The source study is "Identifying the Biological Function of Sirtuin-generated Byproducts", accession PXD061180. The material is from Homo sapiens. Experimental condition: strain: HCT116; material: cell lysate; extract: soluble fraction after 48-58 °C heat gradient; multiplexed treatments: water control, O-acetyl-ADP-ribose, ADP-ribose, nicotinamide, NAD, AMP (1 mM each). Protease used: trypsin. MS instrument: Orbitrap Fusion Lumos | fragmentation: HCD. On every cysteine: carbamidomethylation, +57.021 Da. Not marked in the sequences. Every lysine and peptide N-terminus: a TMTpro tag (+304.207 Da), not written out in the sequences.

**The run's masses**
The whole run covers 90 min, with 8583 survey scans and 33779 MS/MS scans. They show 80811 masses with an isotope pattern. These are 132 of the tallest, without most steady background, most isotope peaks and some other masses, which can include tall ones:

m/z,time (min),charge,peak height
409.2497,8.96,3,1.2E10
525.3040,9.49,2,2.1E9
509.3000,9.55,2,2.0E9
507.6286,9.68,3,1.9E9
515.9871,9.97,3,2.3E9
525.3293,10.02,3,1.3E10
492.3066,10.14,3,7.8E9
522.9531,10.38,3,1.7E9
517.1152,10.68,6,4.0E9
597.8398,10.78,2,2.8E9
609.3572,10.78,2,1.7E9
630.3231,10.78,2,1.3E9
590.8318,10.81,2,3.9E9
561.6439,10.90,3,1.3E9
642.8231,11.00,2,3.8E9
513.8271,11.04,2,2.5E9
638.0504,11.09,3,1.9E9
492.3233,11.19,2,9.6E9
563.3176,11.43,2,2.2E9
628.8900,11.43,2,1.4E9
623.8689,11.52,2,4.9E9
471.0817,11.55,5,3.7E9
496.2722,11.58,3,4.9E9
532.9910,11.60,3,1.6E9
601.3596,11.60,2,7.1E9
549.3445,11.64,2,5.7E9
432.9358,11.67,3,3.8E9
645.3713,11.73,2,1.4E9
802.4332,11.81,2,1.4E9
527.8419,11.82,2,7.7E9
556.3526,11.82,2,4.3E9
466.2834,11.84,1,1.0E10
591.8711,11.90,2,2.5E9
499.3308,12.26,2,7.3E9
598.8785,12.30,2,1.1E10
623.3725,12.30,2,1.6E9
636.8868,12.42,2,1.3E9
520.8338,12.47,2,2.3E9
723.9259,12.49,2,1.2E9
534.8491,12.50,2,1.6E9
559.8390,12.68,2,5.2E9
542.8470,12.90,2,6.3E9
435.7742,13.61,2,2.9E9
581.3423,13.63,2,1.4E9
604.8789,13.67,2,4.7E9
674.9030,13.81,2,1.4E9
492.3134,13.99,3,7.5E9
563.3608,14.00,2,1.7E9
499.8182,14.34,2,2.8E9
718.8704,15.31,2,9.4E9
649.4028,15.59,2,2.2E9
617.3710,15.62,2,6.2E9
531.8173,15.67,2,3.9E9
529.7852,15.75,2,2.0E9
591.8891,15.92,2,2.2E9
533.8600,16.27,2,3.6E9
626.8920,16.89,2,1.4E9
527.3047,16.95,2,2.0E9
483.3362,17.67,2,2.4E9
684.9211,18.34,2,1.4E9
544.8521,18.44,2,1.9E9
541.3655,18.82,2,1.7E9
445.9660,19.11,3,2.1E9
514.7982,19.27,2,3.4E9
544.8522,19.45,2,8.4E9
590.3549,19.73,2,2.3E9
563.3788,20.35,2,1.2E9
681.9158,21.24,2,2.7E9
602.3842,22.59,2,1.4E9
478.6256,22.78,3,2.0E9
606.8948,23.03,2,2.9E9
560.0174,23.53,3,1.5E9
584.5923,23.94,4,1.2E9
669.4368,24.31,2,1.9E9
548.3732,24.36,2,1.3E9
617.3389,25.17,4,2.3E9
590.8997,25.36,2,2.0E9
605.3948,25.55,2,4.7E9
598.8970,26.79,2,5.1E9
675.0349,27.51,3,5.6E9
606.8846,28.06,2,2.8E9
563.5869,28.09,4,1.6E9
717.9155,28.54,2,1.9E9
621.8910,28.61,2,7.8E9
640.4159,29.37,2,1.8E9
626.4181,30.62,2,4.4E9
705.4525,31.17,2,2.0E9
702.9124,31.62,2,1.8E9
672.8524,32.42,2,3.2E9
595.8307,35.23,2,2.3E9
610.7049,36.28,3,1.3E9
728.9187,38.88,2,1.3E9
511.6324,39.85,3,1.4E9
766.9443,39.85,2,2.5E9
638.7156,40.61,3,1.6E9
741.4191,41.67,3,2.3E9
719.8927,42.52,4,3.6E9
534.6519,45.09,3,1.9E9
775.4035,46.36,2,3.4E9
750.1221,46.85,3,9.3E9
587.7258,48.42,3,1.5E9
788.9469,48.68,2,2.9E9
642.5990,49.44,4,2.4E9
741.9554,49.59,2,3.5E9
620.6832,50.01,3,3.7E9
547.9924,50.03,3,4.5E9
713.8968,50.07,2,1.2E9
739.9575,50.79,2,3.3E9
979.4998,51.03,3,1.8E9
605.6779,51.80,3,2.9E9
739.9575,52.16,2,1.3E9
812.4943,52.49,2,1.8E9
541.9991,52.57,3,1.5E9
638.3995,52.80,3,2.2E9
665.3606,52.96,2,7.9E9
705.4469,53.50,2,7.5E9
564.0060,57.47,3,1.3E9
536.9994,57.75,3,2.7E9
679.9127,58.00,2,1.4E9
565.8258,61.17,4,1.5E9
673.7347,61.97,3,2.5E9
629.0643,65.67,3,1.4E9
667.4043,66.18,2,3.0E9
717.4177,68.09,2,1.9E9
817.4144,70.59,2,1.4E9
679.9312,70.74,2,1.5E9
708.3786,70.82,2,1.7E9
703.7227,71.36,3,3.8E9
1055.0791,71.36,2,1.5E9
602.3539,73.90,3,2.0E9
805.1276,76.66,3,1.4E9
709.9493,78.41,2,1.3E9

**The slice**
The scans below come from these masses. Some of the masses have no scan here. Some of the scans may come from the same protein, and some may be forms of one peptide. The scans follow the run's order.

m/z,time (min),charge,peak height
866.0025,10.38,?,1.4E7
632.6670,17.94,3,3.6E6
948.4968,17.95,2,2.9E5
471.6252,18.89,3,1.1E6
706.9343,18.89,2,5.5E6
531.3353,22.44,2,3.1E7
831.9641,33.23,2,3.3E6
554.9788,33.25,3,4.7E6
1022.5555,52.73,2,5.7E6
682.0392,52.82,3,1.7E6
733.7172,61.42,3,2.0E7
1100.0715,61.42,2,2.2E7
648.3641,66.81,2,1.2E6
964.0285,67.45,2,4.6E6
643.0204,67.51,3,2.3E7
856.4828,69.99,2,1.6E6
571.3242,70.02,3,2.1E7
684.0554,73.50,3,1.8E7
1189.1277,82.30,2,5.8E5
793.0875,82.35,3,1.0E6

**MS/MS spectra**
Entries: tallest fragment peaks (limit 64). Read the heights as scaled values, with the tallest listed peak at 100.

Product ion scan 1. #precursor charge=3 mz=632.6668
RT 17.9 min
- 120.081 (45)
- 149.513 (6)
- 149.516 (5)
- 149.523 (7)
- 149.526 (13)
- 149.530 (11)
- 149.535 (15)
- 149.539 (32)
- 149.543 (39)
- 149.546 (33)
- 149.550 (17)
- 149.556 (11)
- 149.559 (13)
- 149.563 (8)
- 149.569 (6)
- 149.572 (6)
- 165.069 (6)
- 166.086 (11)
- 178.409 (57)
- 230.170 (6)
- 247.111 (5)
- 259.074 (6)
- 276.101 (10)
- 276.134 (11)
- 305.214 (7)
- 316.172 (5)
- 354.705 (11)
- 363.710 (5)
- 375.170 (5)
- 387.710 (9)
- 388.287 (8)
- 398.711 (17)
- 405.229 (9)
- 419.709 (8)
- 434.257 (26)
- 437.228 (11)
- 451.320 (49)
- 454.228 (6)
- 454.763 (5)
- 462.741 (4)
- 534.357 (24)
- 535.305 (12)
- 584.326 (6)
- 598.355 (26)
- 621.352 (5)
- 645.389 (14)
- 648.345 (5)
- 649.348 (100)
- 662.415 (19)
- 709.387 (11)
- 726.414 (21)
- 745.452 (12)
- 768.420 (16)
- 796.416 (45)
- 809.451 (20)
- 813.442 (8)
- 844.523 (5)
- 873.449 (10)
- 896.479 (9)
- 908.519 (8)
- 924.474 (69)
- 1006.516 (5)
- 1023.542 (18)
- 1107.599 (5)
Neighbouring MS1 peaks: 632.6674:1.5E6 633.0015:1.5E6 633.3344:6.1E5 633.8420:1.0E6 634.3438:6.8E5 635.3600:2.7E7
Labelled peaks:
y1: 451.32
y2: 598.36
y3: 726.41
y3++: 363.71
y4: 873.45
y4++: 437.23
b1: 434.26
b2: 535.31
b3: 649.35
b4: 796.42
b5: 924.47
b6: 1023.54
y2-CH4SO: 534.36
y3-CH4SO: 662.42
y3-NH3: 709.39
y4-CH4SO: 809.45
y4-CH4SO++: 405.23
y5-CH4SO: 908.52
b6-NH3: 1006.52
a3: 621.35
a4: 768.42
a5: 896.48
int. VM[Oxidation]: 247.11
int. M[Oxidation]Q: 276.10
int. FQ: 276.13
int. QVM[Oxidation]: 375.17
F immonium: 120.08
tag ion: 305.21
Call: ETNFQVM[Oxidation]QM[Oxidation]K
Match probability: 99%

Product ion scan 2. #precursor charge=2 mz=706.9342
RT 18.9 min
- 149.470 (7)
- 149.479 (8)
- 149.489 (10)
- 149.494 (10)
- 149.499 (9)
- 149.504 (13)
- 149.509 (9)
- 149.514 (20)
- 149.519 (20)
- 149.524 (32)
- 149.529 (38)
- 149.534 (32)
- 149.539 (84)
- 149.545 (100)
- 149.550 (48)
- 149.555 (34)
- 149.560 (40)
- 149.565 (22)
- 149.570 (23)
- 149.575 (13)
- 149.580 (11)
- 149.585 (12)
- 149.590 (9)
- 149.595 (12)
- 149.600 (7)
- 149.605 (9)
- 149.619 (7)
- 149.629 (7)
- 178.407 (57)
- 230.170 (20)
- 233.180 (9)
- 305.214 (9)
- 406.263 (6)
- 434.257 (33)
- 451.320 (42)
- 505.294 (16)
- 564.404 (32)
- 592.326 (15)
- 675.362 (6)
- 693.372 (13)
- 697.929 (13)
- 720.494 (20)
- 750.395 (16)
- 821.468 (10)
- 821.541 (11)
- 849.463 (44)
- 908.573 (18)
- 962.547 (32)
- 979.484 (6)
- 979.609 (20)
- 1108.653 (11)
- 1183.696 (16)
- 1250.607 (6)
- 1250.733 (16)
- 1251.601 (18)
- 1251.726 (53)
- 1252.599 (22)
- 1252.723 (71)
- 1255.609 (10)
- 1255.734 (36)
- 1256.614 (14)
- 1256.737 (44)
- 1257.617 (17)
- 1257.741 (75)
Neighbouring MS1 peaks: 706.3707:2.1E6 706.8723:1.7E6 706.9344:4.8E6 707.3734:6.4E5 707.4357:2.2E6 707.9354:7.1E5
Labelled peaks:
y1: 451.32
y2: 564.40
y4: 720.49
y5: 821.54
y6: 908.57
y7: 979.61
b1: 434.26
b2: 505.29
b3: 592.33
b4: 693.37
b5: 750.40
b6: 849.46
b7: 962.55
b4-H2O: 675.36
a1: 406.26
a6: 821.47
precursor-H2O++: 697.93
tag ion: 305.21
Call: EASTGVLK
Match probability: 99%

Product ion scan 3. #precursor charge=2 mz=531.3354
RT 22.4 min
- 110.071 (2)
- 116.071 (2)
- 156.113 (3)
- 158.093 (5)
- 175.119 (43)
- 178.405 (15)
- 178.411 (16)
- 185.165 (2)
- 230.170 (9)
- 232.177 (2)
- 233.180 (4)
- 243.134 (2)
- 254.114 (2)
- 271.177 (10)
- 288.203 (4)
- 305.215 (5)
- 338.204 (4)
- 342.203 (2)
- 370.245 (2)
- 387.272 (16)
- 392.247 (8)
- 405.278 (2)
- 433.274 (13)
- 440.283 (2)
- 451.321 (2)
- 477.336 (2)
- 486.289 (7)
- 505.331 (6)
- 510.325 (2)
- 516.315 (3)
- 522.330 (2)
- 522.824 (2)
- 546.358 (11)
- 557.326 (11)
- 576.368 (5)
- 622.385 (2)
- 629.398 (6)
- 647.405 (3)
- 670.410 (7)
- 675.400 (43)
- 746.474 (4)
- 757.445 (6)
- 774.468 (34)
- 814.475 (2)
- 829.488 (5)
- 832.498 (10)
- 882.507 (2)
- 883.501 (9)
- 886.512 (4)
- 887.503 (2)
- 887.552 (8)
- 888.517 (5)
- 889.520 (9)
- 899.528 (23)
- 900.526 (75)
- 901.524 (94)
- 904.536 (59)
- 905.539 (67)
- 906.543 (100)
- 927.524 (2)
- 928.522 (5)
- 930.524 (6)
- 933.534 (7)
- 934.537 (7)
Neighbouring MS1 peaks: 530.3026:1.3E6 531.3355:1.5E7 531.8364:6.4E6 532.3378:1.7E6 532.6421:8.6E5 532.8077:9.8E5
Labelled peaks:
y1: 175.12
y2: 288.20
y3: 387.27
y4: 516.32
b3: 546.36
b4: 675.40
b5: 774.47
b6: 887.55
y1-NH3: 158.09
y2-NH3: 271.18
y3-NH3: 370.25
a4: 647.41
a5: 746.47
precursor-H2O++: 522.33
precursor-NH3++: 522.82
int. EVL: 342.20
tag ion: 305.22
Call: GLAEVLR
Match probability: 20%
Other possibilities: GALEVLR (prob. 15%)

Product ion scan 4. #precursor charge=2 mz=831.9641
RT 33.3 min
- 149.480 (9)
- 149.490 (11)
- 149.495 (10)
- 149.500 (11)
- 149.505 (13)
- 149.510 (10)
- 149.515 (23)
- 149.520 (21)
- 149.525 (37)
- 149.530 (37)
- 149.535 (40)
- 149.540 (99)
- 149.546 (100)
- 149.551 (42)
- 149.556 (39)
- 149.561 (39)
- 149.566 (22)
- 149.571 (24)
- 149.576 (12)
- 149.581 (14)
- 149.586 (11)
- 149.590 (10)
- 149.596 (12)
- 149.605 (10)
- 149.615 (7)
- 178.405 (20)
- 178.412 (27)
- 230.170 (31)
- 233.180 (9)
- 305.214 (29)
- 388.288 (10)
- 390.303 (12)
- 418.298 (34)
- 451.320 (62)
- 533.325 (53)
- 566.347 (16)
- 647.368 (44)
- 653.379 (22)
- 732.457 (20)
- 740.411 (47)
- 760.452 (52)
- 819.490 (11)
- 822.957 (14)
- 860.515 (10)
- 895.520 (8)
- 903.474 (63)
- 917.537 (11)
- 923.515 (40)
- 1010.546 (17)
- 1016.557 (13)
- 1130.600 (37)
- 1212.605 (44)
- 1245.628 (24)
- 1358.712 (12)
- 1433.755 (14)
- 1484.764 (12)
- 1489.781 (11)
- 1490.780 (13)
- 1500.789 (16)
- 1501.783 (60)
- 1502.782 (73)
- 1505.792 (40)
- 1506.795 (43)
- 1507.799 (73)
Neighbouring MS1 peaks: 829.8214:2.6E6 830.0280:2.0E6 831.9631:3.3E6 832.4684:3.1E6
Labelled peaks:
y1: 451.32
y2: 566.35
y3: 653.38
y4: 740.41
y5: 903.47
y6: 1016.56
y7: 1130.60
y8: 1245.63
b1: 418.30
b2: 533.33
b3: 647.37
b4: 760.45
b5: 923.52
b6: 1010.55
b8: 1212.61
a1: 390.30
a4: 732.46
a5: 895.52
precursor-H2O++: 822.96
tag ion: 305.21
Call: LDNIYSSDK
Match probability: 99%

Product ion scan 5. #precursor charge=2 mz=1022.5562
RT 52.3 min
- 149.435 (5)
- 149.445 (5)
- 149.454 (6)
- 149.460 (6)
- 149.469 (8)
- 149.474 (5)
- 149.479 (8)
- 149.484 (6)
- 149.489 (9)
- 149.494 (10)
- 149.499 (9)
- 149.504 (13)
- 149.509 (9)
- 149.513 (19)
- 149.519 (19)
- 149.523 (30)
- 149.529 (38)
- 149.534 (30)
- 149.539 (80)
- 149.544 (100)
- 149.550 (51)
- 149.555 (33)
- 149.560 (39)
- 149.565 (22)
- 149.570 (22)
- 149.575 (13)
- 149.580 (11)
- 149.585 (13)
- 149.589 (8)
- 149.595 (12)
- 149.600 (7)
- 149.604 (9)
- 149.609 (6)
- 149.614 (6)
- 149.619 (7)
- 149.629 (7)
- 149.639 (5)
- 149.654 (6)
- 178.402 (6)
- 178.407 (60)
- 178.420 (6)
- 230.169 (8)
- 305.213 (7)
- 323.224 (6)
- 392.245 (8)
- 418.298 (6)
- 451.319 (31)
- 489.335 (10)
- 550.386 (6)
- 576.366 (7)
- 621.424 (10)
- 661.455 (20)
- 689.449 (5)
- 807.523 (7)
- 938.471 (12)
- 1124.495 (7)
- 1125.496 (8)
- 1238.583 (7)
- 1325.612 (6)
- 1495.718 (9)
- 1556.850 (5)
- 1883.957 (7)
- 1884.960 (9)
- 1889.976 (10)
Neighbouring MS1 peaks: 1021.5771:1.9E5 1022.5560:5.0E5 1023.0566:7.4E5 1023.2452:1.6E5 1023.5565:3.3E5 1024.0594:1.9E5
Labelled peaks:
y1: 451.32
y2: 550.39
y3: 621.42
y5: 807.52
b1: 392.25
b6: 1124.50
tag ion: 305.21
b6 13C: 1125.50
Call: SWCQEELSVAVK
Match probability: 90%

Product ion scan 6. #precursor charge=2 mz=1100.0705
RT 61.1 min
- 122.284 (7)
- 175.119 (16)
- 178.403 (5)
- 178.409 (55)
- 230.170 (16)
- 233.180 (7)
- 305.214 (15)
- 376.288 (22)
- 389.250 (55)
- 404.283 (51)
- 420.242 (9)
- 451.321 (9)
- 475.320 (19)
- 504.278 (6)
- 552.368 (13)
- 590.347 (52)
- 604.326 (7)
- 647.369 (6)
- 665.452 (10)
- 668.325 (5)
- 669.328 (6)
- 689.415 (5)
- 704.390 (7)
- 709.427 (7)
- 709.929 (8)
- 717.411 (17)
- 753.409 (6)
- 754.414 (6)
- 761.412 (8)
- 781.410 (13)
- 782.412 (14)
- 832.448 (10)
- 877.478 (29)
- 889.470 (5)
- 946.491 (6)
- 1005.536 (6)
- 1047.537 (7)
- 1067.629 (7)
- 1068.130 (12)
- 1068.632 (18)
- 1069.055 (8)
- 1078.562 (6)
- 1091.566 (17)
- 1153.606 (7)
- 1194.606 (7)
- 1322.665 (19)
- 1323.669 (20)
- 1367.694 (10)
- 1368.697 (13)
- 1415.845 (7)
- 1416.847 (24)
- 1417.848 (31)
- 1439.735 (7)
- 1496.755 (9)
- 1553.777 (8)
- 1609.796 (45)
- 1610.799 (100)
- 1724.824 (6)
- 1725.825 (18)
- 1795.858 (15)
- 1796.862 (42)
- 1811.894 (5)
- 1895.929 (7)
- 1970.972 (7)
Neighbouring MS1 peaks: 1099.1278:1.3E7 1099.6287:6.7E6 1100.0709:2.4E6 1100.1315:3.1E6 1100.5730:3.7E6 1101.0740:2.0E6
Labelled peaks:
y1: 175.12
y3: 389.25
y4: 504.28
y7: 877.48
y8: 1005.54
y12: 1367.69
y16: 1609.80
y17: 1724.82
y18: 1795.86
b1: 404.28
b2: 475.32
b3: 590.35
b4: 647.37
b5: 704.39
b6: 761.41
b7: 832.45
b8: 889.47
b9: 946.49
b10: 1047.54
b11: 1194.61
b12: 1322.67
a1: 376.29
precursor-NH3++: 1091.57
tag ion: 305.21
b12 13C: 1323.67
y12 13C: 1368.70
Call: VADGGGAGGTFQPYLDTLR
Match probability: 99%

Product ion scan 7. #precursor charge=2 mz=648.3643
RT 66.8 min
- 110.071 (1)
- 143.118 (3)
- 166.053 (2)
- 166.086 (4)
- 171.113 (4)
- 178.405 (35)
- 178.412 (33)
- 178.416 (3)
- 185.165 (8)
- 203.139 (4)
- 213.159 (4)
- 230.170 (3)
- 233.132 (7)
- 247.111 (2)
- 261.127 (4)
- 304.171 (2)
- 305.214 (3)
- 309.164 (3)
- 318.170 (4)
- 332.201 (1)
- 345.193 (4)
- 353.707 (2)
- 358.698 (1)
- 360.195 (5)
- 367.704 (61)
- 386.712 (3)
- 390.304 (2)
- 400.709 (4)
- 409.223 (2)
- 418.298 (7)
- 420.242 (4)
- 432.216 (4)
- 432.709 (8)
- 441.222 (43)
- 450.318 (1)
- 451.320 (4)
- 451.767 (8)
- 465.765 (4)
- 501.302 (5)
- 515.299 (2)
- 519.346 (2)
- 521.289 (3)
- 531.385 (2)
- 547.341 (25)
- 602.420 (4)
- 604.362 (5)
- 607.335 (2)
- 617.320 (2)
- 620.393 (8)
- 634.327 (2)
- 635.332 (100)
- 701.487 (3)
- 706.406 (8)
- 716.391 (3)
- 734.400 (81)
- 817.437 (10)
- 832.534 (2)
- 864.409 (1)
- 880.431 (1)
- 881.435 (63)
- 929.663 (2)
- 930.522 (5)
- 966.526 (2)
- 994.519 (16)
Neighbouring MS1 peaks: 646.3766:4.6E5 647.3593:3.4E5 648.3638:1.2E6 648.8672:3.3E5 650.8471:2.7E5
Labelled peaks:
y2: 203.14
b1: 420.24
b2: 521.29
b3: 635.33
b4: 734.40
b5: 881.44
b6: 994.52
b3-H2O: 617.32
b4-H2O: 716.39
b5-CH4SO: 817.44
b5-NH3: 864.41
b6-CH4SO: 930.52
a3: 607.34
a4: 706.41
a6: 966.53
int. VA-CO: 143.12
int. VA: 171.11
int. LV-CO: 185.17
int. LV: 213.16
int. M[Oxidation]L-CO: 233.13
int. VM[Oxidation]: 247.11
int. M[Oxidation]L: 261.13
int. VM[Oxidation]L: 360.20
tag ion: 305.21
Call: DTNVM[Oxidation]LVAL
Match probability: 99%

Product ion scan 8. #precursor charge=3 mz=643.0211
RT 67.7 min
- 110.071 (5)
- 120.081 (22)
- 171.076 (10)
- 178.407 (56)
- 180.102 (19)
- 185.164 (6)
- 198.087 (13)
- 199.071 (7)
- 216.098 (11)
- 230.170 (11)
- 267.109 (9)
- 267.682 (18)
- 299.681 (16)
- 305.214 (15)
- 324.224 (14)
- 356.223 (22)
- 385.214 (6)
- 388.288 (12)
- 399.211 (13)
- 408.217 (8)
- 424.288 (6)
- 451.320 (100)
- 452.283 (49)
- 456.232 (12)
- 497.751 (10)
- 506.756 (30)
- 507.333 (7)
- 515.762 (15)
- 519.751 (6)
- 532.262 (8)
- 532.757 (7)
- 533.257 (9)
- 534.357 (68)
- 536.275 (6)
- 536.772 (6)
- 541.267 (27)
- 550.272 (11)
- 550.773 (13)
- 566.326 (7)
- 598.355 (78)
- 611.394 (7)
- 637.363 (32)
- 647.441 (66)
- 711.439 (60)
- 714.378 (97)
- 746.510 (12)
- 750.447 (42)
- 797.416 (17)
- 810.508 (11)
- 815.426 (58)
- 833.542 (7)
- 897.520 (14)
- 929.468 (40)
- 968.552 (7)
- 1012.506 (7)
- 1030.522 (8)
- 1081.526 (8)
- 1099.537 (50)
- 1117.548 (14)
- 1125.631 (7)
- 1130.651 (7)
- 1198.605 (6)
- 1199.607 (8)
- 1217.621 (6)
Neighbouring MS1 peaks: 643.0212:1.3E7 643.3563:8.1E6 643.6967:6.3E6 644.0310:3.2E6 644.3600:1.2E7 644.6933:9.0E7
Labelled peaks:
y1: 451.32
y2: 598.36
y2++: 299.68
y3: 711.44
y3++: 356.22
y4: 810.51
b1: 452.28
b3: 714.38
b4: 815.43
b5: 929.47
b6: 1030.52
b7: 1117.55
y2-CH4SO: 534.36
y2-CH4SO++: 267.68
y3-CH4SO: 647.44
y3-CH4SO++: 324.22
y4-CH4SO: 746.51
y5-CH4SO: 833.54
b4-H2O: 797.42
b6-H2O: 1012.51
b7-H2O: 1099.54
b8-H2O: 1198.61
a1: 424.29
int. TN-H2O: 198.09
int. TN: 216.10
F immonium: 120.08
tag ion: 305.21
b8-H2O 13C: 1199.61
Call: FFDTNTSVLM[Oxidation]K
Match probability: 99%

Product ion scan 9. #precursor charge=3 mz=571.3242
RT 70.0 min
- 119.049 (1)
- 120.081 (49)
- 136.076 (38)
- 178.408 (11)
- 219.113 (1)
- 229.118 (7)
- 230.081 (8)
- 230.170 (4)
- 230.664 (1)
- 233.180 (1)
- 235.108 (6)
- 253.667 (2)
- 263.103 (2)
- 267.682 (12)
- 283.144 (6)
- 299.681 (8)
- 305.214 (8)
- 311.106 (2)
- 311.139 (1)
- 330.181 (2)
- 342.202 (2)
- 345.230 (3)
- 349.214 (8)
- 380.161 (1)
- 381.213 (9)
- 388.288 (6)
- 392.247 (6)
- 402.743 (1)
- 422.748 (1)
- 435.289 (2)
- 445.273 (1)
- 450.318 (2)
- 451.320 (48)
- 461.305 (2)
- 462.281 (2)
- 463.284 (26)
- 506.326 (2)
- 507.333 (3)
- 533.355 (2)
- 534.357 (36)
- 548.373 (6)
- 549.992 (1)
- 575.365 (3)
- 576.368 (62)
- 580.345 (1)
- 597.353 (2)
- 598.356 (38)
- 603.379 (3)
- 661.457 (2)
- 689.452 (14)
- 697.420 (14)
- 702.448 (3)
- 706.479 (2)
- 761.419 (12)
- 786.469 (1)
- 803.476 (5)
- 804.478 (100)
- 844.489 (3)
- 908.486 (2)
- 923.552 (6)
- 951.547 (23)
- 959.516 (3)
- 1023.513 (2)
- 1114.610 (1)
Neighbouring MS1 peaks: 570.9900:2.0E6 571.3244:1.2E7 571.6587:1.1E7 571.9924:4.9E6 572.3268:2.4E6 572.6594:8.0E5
Labelled peaks:
y1: 451.32
y2: 598.36
y2++: 299.68
y3: 761.42
y3++: 381.21
y4: 908.49
y5: 1023.51
b1: 392.25
b2: 463.28
b3: 576.37
b4: 689.45
b5: 804.48
b6: 951.55
b7: 1114.61
y2-CH4SO: 534.36
y2-H2O: 580.35
y2-CH4SO++: 267.68
y3-CH4SO: 697.42
y3-CH4SO++: 349.21
y4-CH4SO: 844.49
y5-CH4SO: 959.52
b2-H2O: 445.27
b5-H2O: 786.47
a2: 435.29
a3: 548.37
a4: 661.46
a6: 923.55
precursor-CH4SO+++: 549.99
int. LD: 229.12
int. DF-CO: 235.11
int. DF: 263.10
int. FY-CO: 283.14
int. YM[Oxidation]: 311.11
int. FY: 311.14
int. LLD: 342.20
F immonium: 120.08
Y immonium: 136.08
tag ion: 305.21
Call: SALLDFYM[Oxidation]K
Match probability: 99%

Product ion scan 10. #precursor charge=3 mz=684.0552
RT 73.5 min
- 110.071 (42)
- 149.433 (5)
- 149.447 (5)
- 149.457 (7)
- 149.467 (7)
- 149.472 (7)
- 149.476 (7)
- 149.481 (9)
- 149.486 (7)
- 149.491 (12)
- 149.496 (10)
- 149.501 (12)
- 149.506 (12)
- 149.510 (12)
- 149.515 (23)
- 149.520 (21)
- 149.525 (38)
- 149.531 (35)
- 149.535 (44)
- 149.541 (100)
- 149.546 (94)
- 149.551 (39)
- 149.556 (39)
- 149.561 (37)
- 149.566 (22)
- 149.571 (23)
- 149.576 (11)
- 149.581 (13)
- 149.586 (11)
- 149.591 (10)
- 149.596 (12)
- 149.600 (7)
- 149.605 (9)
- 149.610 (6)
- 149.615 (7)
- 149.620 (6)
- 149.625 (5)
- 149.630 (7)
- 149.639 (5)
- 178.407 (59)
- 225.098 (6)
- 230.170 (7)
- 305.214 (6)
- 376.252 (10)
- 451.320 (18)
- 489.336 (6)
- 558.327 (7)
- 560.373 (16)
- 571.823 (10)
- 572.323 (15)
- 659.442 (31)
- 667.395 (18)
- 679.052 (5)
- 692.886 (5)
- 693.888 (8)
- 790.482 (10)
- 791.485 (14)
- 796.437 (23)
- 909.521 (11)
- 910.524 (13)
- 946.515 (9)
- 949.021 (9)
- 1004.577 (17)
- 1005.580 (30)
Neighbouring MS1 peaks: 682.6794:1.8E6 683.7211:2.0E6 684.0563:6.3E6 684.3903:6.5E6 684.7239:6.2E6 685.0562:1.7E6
Labelled peaks:
y1: 451.32
y3: 667.40
y4: 796.44
y5: 909.52
b1: 376.25
b2: 489.34
b3: 560.37
b4: 659.44
b5: 790.48
b7: 1004.58
H immonium: 110.07
tag ion: 305.21
y5 13C: 910.52
Call: ALAVMVDHLESEK
Match probability: 99%

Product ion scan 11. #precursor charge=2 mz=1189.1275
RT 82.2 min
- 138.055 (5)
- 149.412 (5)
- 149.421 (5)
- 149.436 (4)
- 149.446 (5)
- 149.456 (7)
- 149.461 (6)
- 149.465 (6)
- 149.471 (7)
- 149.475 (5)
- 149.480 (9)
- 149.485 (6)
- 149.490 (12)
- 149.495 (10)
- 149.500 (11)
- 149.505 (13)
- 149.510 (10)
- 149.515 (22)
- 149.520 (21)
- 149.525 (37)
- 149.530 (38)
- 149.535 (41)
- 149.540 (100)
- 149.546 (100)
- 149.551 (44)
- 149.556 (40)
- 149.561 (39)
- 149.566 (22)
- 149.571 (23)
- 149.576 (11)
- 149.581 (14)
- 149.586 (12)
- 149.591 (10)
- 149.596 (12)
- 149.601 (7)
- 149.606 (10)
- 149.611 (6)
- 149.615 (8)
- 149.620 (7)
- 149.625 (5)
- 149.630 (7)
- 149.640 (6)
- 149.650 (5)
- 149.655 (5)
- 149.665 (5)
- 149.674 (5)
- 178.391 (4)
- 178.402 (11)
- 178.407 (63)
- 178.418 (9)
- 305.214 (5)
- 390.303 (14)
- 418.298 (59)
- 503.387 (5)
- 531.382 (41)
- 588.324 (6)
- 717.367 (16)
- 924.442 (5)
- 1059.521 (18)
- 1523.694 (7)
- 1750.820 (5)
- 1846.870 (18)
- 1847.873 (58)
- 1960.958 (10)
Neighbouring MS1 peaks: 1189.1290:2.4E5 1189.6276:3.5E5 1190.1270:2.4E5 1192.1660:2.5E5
Labelled peaks:
y4: 588.32
y5: 717.37
y8: 1059.52
y16: 1846.87
b1: 418.30
b2: 531.38
a1: 390.30
a2: 503.39
tag ion: 305.21
Call: IIPGGIYNADLNDEWVQR
Match probability: 90%

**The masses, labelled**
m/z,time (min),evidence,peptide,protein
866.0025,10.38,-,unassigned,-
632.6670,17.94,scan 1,ETNFQVM[Oxidation]QM[Oxidation]K,CKAP5
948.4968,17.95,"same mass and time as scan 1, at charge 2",ETNFQVM[Oxidation]QM[Oxidation]K,CKAP5
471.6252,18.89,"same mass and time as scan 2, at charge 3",EASTGVLK,CKAP5
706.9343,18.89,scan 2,EASTGVLK,CKAP5
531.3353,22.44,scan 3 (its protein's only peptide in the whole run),GLAEVLR (only a guess),"KCNH4, if the peptide is right (rests on one peptide)"
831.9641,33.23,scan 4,LDNIYSSDK,APOB
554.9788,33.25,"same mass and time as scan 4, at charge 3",LDNIYSSDK,APOB
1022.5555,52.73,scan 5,SWCQEELSVAVK,GCN1
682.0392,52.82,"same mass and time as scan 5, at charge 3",SWCQEELSVAVK,GCN1
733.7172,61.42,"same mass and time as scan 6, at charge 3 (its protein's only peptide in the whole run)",VADGGGAGGTFQPYLDTLR,SRPRB (rests on one peptide)
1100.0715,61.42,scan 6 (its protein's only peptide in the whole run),VADGGGAGGTFQPYLDTLR,SRPRB (rests on one peptide)
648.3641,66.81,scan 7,DTNVM[Oxidation]LVAL,CKAP5
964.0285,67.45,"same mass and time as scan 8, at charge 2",FFDTNTSVLM[Oxidation]K,CKAP5
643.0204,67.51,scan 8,FFDTNTSVLM[Oxidation]K,CKAP5
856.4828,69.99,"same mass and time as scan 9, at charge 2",SALLDFYM[Oxidation]K,GCN1
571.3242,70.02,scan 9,SALLDFYM[Oxidation]K,GCN1
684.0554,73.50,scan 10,ALAVMVDHLESEK,CKAP5
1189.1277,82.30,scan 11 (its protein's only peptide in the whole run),IIPGGIYNADLNDEWVQR,CST1 (rests on one peptide)
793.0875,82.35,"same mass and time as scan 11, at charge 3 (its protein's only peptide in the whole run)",IIPGGIYNADLNDEWVQR,CST1 (rests on one peptide)

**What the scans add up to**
- Scans 1, 2, 7, 8 and 10: 5 peptides of Cytoskeleton-associated protein 5 (CKAP5, Q14008). These scans cover residues 331-339, 652-661, 1223-1235, 1253-1263 and 1633-1640 of its 2032 residues.
- Scans 5 and 9: 2 peptides of Stalled ribosome sensor GCN1 (GCN1, Q92616). These scans cover residues 221-229 and 937-948 of its 2671 residues.